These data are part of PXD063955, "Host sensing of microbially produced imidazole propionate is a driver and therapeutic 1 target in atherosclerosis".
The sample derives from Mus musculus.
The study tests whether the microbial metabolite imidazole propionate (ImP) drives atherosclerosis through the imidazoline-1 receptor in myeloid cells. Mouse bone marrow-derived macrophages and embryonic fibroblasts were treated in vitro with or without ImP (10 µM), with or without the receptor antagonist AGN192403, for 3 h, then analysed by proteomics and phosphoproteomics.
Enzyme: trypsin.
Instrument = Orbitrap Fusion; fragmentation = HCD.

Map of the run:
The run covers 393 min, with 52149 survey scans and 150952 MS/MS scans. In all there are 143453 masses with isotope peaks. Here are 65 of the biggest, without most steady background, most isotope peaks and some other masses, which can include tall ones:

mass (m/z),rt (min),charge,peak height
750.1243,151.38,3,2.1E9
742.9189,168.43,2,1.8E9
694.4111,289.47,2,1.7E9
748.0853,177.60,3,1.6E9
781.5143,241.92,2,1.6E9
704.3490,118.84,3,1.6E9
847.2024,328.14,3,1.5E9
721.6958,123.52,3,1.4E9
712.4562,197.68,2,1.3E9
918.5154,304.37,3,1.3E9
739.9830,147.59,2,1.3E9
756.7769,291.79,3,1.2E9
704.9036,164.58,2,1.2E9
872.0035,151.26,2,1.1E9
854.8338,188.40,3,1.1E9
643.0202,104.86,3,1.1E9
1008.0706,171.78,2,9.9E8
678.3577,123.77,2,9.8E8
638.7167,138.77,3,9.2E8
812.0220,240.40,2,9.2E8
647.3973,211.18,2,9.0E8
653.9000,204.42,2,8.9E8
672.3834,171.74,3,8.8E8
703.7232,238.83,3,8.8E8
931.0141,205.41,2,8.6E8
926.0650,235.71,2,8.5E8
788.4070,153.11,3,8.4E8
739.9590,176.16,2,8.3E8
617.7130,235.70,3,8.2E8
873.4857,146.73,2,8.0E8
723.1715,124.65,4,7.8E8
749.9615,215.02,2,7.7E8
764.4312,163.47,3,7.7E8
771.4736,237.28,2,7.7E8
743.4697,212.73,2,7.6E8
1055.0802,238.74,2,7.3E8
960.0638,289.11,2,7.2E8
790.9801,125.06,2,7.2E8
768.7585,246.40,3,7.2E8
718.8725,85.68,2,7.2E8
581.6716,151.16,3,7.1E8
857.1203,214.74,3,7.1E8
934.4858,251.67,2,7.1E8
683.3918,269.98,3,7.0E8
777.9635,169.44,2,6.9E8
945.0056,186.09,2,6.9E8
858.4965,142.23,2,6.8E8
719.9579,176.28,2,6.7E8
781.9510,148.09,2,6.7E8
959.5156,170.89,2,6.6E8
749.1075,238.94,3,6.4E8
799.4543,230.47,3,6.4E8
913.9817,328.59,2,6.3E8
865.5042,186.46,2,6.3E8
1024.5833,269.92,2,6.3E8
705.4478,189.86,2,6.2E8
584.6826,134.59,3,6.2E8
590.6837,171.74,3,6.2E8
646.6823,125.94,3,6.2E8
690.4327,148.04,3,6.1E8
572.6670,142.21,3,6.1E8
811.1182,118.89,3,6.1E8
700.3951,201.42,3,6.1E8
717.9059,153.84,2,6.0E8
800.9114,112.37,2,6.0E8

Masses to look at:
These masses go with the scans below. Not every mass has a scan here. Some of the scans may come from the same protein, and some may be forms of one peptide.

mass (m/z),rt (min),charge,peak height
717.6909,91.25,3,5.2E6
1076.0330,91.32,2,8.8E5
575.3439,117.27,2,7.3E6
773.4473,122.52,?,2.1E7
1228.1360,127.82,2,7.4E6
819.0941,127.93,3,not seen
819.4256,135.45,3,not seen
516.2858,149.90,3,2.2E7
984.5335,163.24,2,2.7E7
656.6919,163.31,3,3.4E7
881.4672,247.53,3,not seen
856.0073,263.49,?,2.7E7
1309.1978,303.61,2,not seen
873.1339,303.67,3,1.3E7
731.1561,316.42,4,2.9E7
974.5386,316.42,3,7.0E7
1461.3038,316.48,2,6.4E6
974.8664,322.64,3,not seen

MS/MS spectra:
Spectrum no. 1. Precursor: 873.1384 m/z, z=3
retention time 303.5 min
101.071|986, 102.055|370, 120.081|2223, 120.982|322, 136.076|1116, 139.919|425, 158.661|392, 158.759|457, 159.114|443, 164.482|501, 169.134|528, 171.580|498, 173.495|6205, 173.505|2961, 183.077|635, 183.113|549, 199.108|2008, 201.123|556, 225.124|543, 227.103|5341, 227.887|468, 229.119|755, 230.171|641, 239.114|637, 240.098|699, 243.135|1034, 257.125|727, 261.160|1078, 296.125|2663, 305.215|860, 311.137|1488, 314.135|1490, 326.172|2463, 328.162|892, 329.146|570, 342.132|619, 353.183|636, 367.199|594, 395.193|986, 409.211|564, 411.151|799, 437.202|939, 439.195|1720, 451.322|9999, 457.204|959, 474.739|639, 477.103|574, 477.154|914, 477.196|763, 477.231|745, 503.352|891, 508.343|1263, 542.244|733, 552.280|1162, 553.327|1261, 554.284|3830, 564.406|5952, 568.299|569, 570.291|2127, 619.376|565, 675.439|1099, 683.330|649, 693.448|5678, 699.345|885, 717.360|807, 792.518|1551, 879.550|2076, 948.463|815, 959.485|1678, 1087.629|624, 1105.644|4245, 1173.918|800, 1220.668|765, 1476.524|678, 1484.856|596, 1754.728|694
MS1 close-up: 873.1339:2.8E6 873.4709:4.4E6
Explained peaks: 101.071 [imm Q], 102.055 [a(1)], 120.081 [imm F], 183.077 [b(2)-H2O], 199.108 [internal EP-CO], 201.123 [internal EV-CO], 225.124 [internal LE-H2O], 227.103 [internal EP], 229.119 [internal EV], 243.135 [internal LE], 257.125 [internal QQ], 261.160 [internal LF], 296.125 [internal PES-H2O], 305.215 [whole tag], 311.137 [b(3)-H2O], 314.135 [internal PES], 326.172 [internal PEV], 328.162 [internal AQQ], 329.146 [b(3)], 342.132 [internal DPE], 439.195 [b(4)-H2O], 451.322 [y(1)], 457.204 [b(4)], 542.244 [internal PESVE], 552.280 [b(5)-H2O], 553.327 [y(7)++], 554.284 [internal PEVLD], 564.406 [y(2)], 570.291 [b(5)], 675.439 [y(3)-H2O], 693.448 [y(3)], 699.345 [b(6)-H2O], 717.360 [b(6)], 792.518 [y(4)], 879.550 [y(5)], 959.485 [b(8)], 1087.629 [y(7)-H2O], 1105.644 [y(7)], 1220.668 [y(8)]
Match: EAQQLFLEPEVLDPESVELK[+304.2071] (almost certain)
Source protein: a variant or close relative of Flap endonuclease 1 (Fen1, P39749)

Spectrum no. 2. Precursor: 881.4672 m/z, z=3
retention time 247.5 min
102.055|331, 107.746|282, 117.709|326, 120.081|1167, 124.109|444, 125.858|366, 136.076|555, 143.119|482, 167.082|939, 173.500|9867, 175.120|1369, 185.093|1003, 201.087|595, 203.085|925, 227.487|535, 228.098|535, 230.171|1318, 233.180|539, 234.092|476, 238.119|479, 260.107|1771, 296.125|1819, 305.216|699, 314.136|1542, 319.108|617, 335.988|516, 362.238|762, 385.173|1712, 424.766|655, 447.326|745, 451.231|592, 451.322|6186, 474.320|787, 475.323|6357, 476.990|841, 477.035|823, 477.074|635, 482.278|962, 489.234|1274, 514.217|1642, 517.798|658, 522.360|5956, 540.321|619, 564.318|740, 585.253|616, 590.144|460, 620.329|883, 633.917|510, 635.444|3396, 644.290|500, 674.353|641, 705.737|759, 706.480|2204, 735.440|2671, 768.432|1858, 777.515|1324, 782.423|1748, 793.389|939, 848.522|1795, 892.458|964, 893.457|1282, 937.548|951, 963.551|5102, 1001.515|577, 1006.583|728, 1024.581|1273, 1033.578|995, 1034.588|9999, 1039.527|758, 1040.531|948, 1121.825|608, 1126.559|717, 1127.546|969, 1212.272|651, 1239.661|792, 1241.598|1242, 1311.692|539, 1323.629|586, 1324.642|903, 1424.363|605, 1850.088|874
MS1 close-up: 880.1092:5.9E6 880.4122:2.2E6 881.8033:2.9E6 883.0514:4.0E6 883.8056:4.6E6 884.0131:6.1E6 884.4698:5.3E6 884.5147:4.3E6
Explained peaks: 102.055 [imm E], 136.076 [imm Y], 167.082 [internal PS-H2O], 185.093 [internal PS], 201.087 [internal EA], 296.125 [internal PSE-H2O], 305.216 [whole tag], 314.136 [internal PSE], 319.108 [internal ASC[+57.0215]], 362.238 [b(1)], 385.173 [internal APSE], 447.326 [a(2)], 451.322 [y(1)], 475.323 [b(2)], 489.234 [internal PYLD], 514.217 [internal PSEAE], 522.360 [y(2)], 585.253 [internal PSEAEA], 635.444 [y(3)], 706.480 [y(4)], 735.440 [b(4)], 777.515 [y(5)], 848.522 [b(5)], 937.548 [y(6)], 963.551 [b(6)], 1024.581 [y(7)], 1034.588 [b(7)]
Match: [+304.2071]-GIPYLDAPSEAEASC[+57.0215]AALAK[+304.2071] (almost certain)
Source protein: Flap endonuclease 1 (Fen1, P39749)

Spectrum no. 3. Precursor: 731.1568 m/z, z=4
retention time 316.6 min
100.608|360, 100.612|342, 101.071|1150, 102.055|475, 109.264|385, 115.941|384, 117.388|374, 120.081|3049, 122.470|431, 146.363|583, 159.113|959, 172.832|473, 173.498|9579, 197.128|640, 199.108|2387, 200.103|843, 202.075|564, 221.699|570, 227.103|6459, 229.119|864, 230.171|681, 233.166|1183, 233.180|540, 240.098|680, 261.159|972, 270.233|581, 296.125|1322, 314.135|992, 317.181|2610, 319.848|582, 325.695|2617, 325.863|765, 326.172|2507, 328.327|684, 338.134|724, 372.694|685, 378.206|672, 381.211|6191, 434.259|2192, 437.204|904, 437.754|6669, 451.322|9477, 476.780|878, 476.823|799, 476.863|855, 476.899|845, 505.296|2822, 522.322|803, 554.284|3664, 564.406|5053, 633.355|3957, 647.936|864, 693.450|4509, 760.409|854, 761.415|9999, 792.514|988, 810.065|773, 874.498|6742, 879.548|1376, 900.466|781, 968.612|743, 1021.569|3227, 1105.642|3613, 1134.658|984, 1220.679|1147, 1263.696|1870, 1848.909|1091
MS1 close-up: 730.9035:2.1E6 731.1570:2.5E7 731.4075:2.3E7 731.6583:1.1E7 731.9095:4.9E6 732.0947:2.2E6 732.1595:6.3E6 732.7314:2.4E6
Against scan 1, the neutral mass is about 304.20 Da heavier. Shared peaks include scan 1's y(1), y(2), y(3), y(4), y(5), y(7) and y(8). Shifted by that mass: scan 1's b(3) to 633.355, b(4) to 761.415, b(5) to 874.498, b(6) to 1021.569, b(8) to 1263.696.
Explained peaks: 101.071 [imm Q], 102.055 [imm E], 120.081 [imm F], 199.108 [internal EP-CO], 200.103 [internal AQ], 227.103 [internal EP], 229.119 [internal EV], 233.166 [internal LF-CO], 261.159 [internal LF], 296.125 [internal PES-H2O], 314.135 [internal PES], 326.172 [internal PEV], 434.259 [b(1)], 451.322 [y(1)], 505.296 [b(2)], 554.284 [internal PEVLD], 564.406 [y(2)], 633.355 [b(3)], 693.450 [y(3)], 761.415 [b(4)], 792.514 [y(4)], 874.498 [b(5)], 879.548 [y(5)], 1021.569 [b(6)], 1105.642 [y(7)], 1134.658 [b(7)], 1220.679 [y(8)], 1263.696 [b(8)]
Match: [+304.2071]-EAQQLFLEPEVLDPESVELK[+304.2071] (almost certain)
Source protein: a variant or close relative of Flap endonuclease 1 (Fen1, P39749)

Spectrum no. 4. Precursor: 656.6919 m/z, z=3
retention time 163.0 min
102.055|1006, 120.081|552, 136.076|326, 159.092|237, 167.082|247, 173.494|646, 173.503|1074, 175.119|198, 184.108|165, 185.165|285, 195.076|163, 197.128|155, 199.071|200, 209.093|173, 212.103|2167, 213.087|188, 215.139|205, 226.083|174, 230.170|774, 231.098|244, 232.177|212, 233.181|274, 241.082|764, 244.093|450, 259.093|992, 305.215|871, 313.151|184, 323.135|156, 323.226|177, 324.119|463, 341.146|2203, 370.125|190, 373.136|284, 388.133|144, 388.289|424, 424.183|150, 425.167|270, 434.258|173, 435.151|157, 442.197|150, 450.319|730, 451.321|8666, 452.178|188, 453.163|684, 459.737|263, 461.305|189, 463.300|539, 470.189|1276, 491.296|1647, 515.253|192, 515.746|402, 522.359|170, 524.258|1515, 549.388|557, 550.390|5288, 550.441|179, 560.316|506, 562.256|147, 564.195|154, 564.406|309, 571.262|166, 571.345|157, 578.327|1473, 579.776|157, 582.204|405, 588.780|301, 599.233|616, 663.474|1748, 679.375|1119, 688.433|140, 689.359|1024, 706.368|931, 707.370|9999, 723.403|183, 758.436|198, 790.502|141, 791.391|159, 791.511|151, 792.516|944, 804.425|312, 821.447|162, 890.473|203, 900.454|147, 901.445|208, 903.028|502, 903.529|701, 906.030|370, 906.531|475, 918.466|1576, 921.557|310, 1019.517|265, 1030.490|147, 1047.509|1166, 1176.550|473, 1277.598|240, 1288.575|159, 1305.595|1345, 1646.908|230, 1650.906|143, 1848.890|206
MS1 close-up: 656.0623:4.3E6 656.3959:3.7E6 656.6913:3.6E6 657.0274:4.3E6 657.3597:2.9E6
Explained peaks: 102.055 [imm E], 159.092 [imm W], 184.108 [internal PN-CO], 212.103 [internal PN], 226.083 [internal NE-H2O], 231.098 [internal EE-CO], 241.082 [internal EE-H2O], 244.093 [internal NE], 259.093 [internal EE], 305.215 [whole tag], 323.135 [internal EPN-H2O], 341.146 [internal EPN], 370.125 [internal EEE-H2O], 373.136 [internal NEE], 388.133 [internal EEE], 451.321 [y(1)], 463.300 [a(1)], 470.189 [internal EPNE], 491.296 [b(1)], 550.390 [y(2)], 560.316 [b(2)-H2O], 578.327 [b(2)], 599.233 [internal PNEEE], 663.474 [y(3)], 679.375 [a(3)], 689.359 [b(3)-H2O], 707.370 [b(3)], 792.516 [y(4)], 804.425 [b(4)], 890.473 [a(5)], 900.454 [b(5)-H2O], 901.445 [b(5)-NH3], 918.466 [b(5)], 921.557 [y(5)], 1019.517 [a(6)], 1030.490 [b(6)-NH3], 1047.509 [b(6)], 1176.550 [b(7)], 1277.598 [a(8)], 1288.575 [b(8)-NH3], 1305.595 [b(8)]
Match: [+304.2071]-WSEPNEEELVK[+304.2071] (almost certain)
Source protein: Flap endonuclease 1 (Fen1, P39749)

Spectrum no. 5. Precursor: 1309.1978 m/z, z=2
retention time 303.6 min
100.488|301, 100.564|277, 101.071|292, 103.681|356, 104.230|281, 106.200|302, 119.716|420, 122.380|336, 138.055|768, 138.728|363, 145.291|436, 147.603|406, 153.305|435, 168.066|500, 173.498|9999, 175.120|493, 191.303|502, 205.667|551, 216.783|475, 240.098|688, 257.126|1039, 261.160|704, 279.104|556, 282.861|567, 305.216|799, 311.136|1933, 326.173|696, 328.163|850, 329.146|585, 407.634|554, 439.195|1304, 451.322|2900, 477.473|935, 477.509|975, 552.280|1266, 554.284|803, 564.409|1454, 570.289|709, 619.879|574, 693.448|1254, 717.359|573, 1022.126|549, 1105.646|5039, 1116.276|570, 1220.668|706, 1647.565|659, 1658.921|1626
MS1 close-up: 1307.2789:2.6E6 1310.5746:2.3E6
Same neutral mass as scan 1, in a different charge state and at about the same time. Shared peaks include that scan's b(3), b(5), b(6), y(1), y(2), y(3), y(7) and y(8).
Explained peaks: 101.071 [imm Q], 257.126 [internal QQ], 261.160 [internal LF], 305.216 [whole tag], 311.136 [b(3)-H2O], 326.173 [internal PEV], 328.163 [internal AQQ], 329.146 [b(3)], 439.195 [b(4)-H2O], 451.322 [y(1)], 552.280 [b(5)-H2O], 554.284 [internal PEVLD], 564.409 [y(2)], 570.289 [b(5)], 693.448 [y(3)], 717.359 [b(6)], 1105.646 [y(7)], 1220.668 [y(8)], 1658.921 [y(12)]
Match: EAQQLFLEPEVLDPESVELK[+304.2071] (highly likely)
Source protein: a variant or close relative of Flap endonuclease 1 (Fen1, P39749)

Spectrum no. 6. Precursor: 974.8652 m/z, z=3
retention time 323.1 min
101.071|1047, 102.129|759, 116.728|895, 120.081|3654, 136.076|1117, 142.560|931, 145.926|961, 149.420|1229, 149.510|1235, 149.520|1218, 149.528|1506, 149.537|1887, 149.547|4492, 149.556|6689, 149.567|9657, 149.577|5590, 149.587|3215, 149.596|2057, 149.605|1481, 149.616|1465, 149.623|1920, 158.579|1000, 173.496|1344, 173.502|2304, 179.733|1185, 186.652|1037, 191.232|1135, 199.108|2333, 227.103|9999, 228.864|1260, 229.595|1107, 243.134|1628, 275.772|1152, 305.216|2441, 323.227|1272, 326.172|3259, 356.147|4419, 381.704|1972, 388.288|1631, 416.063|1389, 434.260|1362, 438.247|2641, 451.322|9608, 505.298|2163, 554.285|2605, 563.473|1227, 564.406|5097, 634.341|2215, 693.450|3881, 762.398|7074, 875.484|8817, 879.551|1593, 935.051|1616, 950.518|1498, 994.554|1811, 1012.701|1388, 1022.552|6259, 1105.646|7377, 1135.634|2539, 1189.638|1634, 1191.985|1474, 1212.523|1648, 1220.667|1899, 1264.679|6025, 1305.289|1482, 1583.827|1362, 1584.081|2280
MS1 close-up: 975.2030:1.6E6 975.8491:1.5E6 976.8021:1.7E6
Relative to scan 3, the neutral mass is about 0.98 Da heavier. Recurring here: scan 3's b(1), b(2), y(1), y(2), y(3), y(5), y(7) and y(8). Shifted by that mass: that scan's b(3) to 634.341, b(4) to 762.398, b(5) to 875.484, b(6) to 1022.552, b(7) to 1135.634.
Explained peaks: 101.071 [imm Q], 120.081 [imm F], 305.216 [whole tag], 326.172 [internal PEV], 356.147 [internal EPE], 434.260 [b(1)], 451.322 [y(1)], 505.298 [b(2)], 554.285 [internal PEVLD], 564.406 [y(2)], 634.341 [b(3)], 693.450 [y(3)], 762.398 [b(4)], 875.484 [b(5)], 879.551 [y(5)], 994.554 [a(6)], 1022.552 [b(6)], 1105.646 [y(7)], 1135.634 [b(7)], 1220.667 [y(8)], 1264.679 [b(8)]
Match: [+304.2071]-EAQ[+0.9840]QLFLEPEVLDPESVELK[+304.2071] (highly likely)
Source protein: a variant or close relative of Flap endonuclease 1 (Fen1, P39749)

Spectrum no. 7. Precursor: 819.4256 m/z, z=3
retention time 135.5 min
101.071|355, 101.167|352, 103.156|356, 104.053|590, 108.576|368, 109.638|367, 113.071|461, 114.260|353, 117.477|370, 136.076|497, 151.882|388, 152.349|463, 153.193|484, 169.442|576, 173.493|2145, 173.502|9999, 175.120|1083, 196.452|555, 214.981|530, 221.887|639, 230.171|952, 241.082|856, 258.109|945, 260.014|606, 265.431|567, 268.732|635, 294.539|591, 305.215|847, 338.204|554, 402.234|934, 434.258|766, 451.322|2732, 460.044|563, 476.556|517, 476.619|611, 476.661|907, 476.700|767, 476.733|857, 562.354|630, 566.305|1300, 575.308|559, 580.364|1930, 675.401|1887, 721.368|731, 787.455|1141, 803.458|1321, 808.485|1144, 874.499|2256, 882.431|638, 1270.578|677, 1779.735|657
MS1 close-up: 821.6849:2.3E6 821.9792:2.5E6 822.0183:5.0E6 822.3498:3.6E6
Explained peaks: 101.071 [imm Q], 104.053 [imm M], 258.109 [internal EAG], 305.215 [whole tag], 434.258 [b(1)], 451.322 [y(1)], 562.354 [y(2)-H2O], 580.364 [y(2)], 675.401 [b(3)], 803.458 [b(4)], 874.499 [b(5)], 882.431 [y(13)-H2O++]
Match: [+304.2071]-Q[+0.9840]LQQAQEAGMEEEVEK[+304.2071] (highly likely)
Source protein: Flap endonuclease 1 (Fen1, P39749)

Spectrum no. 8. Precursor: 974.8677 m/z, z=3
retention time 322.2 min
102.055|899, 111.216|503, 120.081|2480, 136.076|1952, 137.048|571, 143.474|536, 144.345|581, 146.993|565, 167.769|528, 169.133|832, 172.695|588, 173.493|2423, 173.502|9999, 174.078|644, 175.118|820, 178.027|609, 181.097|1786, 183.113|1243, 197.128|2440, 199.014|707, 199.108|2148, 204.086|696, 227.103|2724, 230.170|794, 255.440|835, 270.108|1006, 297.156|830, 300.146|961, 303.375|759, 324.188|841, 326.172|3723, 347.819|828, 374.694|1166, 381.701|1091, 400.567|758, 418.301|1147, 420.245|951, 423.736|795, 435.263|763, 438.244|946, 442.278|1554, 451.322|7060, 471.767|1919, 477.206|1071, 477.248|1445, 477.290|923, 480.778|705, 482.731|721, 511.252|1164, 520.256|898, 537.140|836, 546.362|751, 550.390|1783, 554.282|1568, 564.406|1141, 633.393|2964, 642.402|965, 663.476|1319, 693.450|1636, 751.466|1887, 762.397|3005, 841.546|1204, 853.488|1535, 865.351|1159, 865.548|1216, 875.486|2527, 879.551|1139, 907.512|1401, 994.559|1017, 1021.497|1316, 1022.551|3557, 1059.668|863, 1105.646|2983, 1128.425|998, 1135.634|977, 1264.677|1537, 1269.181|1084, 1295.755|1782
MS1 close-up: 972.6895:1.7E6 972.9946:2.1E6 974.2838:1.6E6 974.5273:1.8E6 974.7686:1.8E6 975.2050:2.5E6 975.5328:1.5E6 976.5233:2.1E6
Explained peaks: 102.055 [imm E], 120.081 [imm F], 326.172 [internal PEV], 451.322 [y(1)], 554.282 [internal PEVLD], 564.406 [y(2)], 693.450 [y(3)], 762.397 [b(4)], 875.486 [b(5)], 879.551 [y(5)], 994.559 [a(6)], 1022.551 [b(6)], 1105.646 [y(7)], 1135.634 [b(7)], 1264.677 [b(8)]
Match: [+304.2071]-EAQQ[+0.9840]LFLEPEVLDPESVELK[+304.2071] (about even) / [+304.2071]-EAQ[+0.9840]QLFLEPEVLDPESVELK[+304.2071] (about even)
These differ only in where the modification sits.
Source protein: a variant or close relative of Flap endonuclease 1 (Fen1, P39749)

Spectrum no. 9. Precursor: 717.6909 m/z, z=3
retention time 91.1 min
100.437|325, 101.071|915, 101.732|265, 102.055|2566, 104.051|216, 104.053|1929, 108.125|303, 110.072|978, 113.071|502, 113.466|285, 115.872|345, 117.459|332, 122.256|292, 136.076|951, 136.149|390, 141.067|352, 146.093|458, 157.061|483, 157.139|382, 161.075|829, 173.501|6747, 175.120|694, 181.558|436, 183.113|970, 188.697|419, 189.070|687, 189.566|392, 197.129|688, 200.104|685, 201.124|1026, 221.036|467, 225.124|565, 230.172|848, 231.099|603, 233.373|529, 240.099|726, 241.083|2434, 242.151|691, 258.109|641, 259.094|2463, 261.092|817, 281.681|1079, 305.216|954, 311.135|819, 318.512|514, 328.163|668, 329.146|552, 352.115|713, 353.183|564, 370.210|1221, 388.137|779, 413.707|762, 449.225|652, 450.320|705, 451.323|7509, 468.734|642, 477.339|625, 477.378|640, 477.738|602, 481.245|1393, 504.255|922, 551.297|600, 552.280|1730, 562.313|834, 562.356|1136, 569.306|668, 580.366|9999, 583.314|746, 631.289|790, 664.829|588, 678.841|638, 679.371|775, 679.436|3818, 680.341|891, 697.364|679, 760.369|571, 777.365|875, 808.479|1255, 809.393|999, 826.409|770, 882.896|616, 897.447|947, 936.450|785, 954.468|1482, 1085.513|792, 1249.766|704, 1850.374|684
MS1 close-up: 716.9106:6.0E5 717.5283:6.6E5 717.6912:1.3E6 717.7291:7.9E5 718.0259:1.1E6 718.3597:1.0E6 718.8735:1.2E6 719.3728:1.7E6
Compared with scan 7, this peptide measures about 305.20 Da lighter. Recurring here: scan 7's y(1) and y(2). Moved by the same mass: scan 7's b(5) to 569.306.
Explained peaks: 101.071 [a(1)], 102.055 [imm E], 104.053 [imm M], 161.075 [internal GM-CO], 189.070 [internal GM], 200.104 [internal QA], 225.124 [b(2)-NH3], 231.099 [internal EE-CO], 240.099 [internal QE-H2O], 241.083 [internal EE-H2O], 242.151 [b(2)], 258.109 [internal QE], 259.094 [internal EE], 261.092 [internal ME], 281.681 [y(2)-H2O++], 305.216 [whole tag], 311.135 [internal AQE-H2O], 328.163 [internal QQA], 329.146 [internal AQE], 353.183 [b(3)-NH3], 370.210 [b(3)], 388.137 [internal EEE], 451.323 [y(1)], 481.245 [b(4)-NH3], 551.297 [b(5)-H2O], 552.280 [b(5)-NH3], 562.356 [y(2)-H2O], 569.306 [b(5)], 580.366 [y(2)], 679.436 [y(3)], 680.341 [b(6)-NH3], 697.364 [b(6)], 808.479 [y(4)], 826.409 [b(7)], 897.447 [b(8)], 936.450 [b(9)-H2O], 954.468 [b(9)], 1085.513 [b(10)]
Match: QLQQAQEAGMEEEVEK[+304.2071] (almost certain)
Source protein: Flap endonuclease 1 (Fen1, P39749)

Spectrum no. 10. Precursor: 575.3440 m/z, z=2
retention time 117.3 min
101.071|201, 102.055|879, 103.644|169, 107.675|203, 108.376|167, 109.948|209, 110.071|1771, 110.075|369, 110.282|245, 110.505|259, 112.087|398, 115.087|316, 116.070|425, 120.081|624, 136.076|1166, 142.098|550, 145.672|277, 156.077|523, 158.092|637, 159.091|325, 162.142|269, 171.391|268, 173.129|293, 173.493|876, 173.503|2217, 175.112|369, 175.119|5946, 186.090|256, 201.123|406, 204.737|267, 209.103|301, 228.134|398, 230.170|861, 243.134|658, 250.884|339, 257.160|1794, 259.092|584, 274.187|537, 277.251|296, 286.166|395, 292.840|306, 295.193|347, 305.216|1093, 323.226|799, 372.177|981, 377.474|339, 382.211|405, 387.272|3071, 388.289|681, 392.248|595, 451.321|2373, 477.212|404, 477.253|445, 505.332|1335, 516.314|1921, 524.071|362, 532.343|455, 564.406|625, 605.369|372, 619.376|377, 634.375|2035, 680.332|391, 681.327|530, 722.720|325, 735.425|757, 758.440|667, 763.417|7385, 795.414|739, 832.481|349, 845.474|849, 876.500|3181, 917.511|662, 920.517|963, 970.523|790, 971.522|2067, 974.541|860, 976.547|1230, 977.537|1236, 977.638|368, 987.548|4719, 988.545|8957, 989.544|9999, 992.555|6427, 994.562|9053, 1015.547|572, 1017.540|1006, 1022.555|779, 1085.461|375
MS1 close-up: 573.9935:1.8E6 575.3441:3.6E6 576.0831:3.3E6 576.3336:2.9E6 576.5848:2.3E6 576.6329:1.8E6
Explained peaks: 102.055 [imm E], 112.087 [imm R-NH3], 158.092 [y(1)-NH3], 175.119 [y(1)], 257.160 [y(2)-NH3], 274.187 [y(2)], 305.216 [whole tag], 372.177 [internal IEE], 387.272 [y(3)], 392.248 [b(1)], 505.332 [b(2)], 516.314 [y(4)], 634.375 [b(3)], 735.425 [a(4)], 758.440 [y(6)], 763.417 [b(4)], 876.500 [b(5)]
Match: [+304.2071]-SIEEIVR (almost certain)
Source protein: Flap endonuclease 1 (Fen1, P39749)

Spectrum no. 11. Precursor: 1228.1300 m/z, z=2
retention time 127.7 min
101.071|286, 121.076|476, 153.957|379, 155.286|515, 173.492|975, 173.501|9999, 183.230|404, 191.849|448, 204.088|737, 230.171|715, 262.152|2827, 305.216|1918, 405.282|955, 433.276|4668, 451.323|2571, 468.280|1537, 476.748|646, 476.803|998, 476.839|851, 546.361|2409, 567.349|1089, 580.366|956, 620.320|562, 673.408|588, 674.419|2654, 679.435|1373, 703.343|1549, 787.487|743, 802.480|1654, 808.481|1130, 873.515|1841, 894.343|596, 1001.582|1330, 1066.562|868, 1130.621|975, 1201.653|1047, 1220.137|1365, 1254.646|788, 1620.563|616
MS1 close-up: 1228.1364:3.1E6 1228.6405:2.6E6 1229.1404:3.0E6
Against scan 9, this peptide measures about 304.19 Da heavier. Recurring here: scan 9's y(1), y(2), y(3) and y(4). Moved by the same mass: that scan's b(3) to 674.419, b(5) to 873.515, b(7) to 1130.621, b(8) to 1201.653.
Explained peaks: 101.071 [imm Q], 305.216 [whole tag], 405.282 [a(1)], 433.276 [b(1)], 451.323 [y(1)], 546.361 [b(2)], 580.366 [y(2)], 674.419 [b(3)], 679.435 [y(3)], 802.480 [b(4)], 808.481 [y(4)], 873.515 [b(5)], 1001.582 [b(6)], 1066.562 [y(6)], 1130.621 [b(7)], 1201.653 [b(8)]
Match: [+304.2071]-QLQQAQEAGMEEEVEK[+304.2071] (highly likely)
Source protein: Flap endonuclease 1 (Fen1, P39749)

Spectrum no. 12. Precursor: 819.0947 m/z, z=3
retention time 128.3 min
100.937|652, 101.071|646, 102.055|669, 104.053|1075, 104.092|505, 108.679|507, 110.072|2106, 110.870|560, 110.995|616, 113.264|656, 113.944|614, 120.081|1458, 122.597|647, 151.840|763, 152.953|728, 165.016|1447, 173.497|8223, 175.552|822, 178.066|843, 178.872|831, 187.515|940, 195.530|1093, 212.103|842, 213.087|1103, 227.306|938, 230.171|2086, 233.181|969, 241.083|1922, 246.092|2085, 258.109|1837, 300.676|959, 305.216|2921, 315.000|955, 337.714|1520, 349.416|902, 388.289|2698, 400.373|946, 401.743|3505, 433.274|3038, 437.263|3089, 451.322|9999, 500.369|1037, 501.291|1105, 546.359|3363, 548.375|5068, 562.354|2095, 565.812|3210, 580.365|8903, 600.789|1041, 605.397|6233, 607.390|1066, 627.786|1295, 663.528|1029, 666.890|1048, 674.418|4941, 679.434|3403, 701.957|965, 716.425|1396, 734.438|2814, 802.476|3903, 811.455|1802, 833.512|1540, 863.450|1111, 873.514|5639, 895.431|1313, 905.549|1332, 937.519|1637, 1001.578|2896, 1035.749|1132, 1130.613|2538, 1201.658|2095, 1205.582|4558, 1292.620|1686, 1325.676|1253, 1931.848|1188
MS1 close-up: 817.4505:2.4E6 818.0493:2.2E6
Same neutral mass as scan 11, in a different charge state. The peaks in common include scan 11's b(4), b(5), b(6), b(7), b(8), y(1), y(2) and y(3).
Explained peaks: 101.071 [imm Q], 102.055 [imm E], 104.053 [imm M], 258.109 [internal EAG], 305.216 [whole tag], 433.274 [b(1)], 451.322 [y(1)], 546.359 [b(2)], 562.354 [y(2)-H2O], 580.365 [y(2)], 674.418 [b(3)], 679.434 [y(3)], 802.476 [b(4)], 873.514 [b(5)], 937.519 [y(5)], 1001.578 [b(6)], 1130.613 [b(7)], 1201.658 [b(8)]
Match: [+304.2071]-QLQQAQEAGMEEEVEK[+304.2071] (almost certain)
Source protein: Flap endonuclease 1 (Fen1, P39749)

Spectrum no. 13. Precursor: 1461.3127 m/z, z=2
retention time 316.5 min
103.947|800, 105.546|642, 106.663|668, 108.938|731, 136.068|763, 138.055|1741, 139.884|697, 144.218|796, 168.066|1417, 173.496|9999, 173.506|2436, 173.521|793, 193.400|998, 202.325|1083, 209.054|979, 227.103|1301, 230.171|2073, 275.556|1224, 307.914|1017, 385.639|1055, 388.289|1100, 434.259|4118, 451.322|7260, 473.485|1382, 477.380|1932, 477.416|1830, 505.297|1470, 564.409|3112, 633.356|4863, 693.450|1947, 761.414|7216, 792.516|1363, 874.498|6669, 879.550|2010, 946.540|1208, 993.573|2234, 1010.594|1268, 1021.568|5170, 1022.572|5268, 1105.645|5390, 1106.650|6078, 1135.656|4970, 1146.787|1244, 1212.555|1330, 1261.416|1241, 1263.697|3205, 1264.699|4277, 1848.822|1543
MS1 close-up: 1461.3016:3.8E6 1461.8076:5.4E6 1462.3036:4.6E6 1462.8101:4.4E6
Same neutral mass as scan 3, in a different charge state and at about the same time. Shared peaks include scan 3's b(6), b(8), y(1), y(2), y(3), y(4), y(5) and y(7).
Explained peaks: 227.103 [internal EP], 434.259 [b(1)], 451.322 [y(1)], 505.297 [b(2)], 564.409 [y(2)], 633.356 [b(3)], 693.450 [y(3)], 761.414 [b(4)], 792.516 [y(4)], 874.498 [b(5)], 879.550 [y(5)], 993.573 [a(6)], 1021.568 [b(6)], 1022.572 [b(6) M+1], 1105.645 [y(7)], 1106.650 [y(7) M+1], 1263.697 [b(8)], 1264.699 [b(8) M+1]
Match: [+304.2071]-EAQQLFLEPEVLDPESVELK[+304.2071] (almost certain)
Source protein: a variant or close relative of Flap endonuclease 1 (Fen1, P39749)

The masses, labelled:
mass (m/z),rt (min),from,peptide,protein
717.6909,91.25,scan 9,QLQQAQEAGMEEEVEK[+304.2071],Fen1
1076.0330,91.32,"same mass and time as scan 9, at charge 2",QLQQAQEAGMEEEVEK[+304.2071],Fen1
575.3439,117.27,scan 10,[+304.2071]-SIEEIVR,Fen1
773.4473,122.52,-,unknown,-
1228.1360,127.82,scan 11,[+304.2071]-QLQQAQEAGMEEEVEK[+304.2071],Fen1
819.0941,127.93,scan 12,[+304.2071]-QLQQAQEAGMEEEVEK[+304.2071],Fen1
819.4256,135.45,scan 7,[+304.2071]-Q[+0.9840]LQQAQEAGMEEEVEK[+304.2071],Fen1
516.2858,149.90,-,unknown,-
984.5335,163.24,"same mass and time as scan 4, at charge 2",[+304.2071]-WSEPNEEELVK[+304.2071],Fen1
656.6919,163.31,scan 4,[+304.2071]-WSEPNEEELVK[+304.2071],Fen1
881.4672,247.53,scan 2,[+304.2071]-GIPYLDAPSEAEASC[+57.0215]AALAK[+304.2071],Fen1
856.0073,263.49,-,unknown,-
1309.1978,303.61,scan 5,EAQQLFLEPEVLDPESVELK[+304.2071],a variant or close relative of Fen1
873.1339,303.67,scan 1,EAQQLFLEPEVLDPESVELK[+304.2071],a variant or close relative of Fen1
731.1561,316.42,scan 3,[+304.2071]-EAQQLFLEPEVLDPESVELK[+304.2071],a variant or close relative of Fen1
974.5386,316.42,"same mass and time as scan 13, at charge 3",[+304.2071]-EAQQLFLEPEVLDPESVELK[+304.2071],a variant or close relative of Fen1
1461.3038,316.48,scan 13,[+304.2071]-EAQQLFLEPEVLDPESVELK[+304.2071],a variant or close relative of Fen1
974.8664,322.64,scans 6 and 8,[+304.2071]-EAQ[+0.9840]QLFLEPEVLDPESVELK[+304.2071],a variant or close relative of Fen1

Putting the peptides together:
- Scans 1, 2, 3, 4, 5, 6, 7, 8, 9, 10, 11, 12 and 13: 5 peptides of Flap endonuclease 1 (Fen1, P39749) or of its close relatives.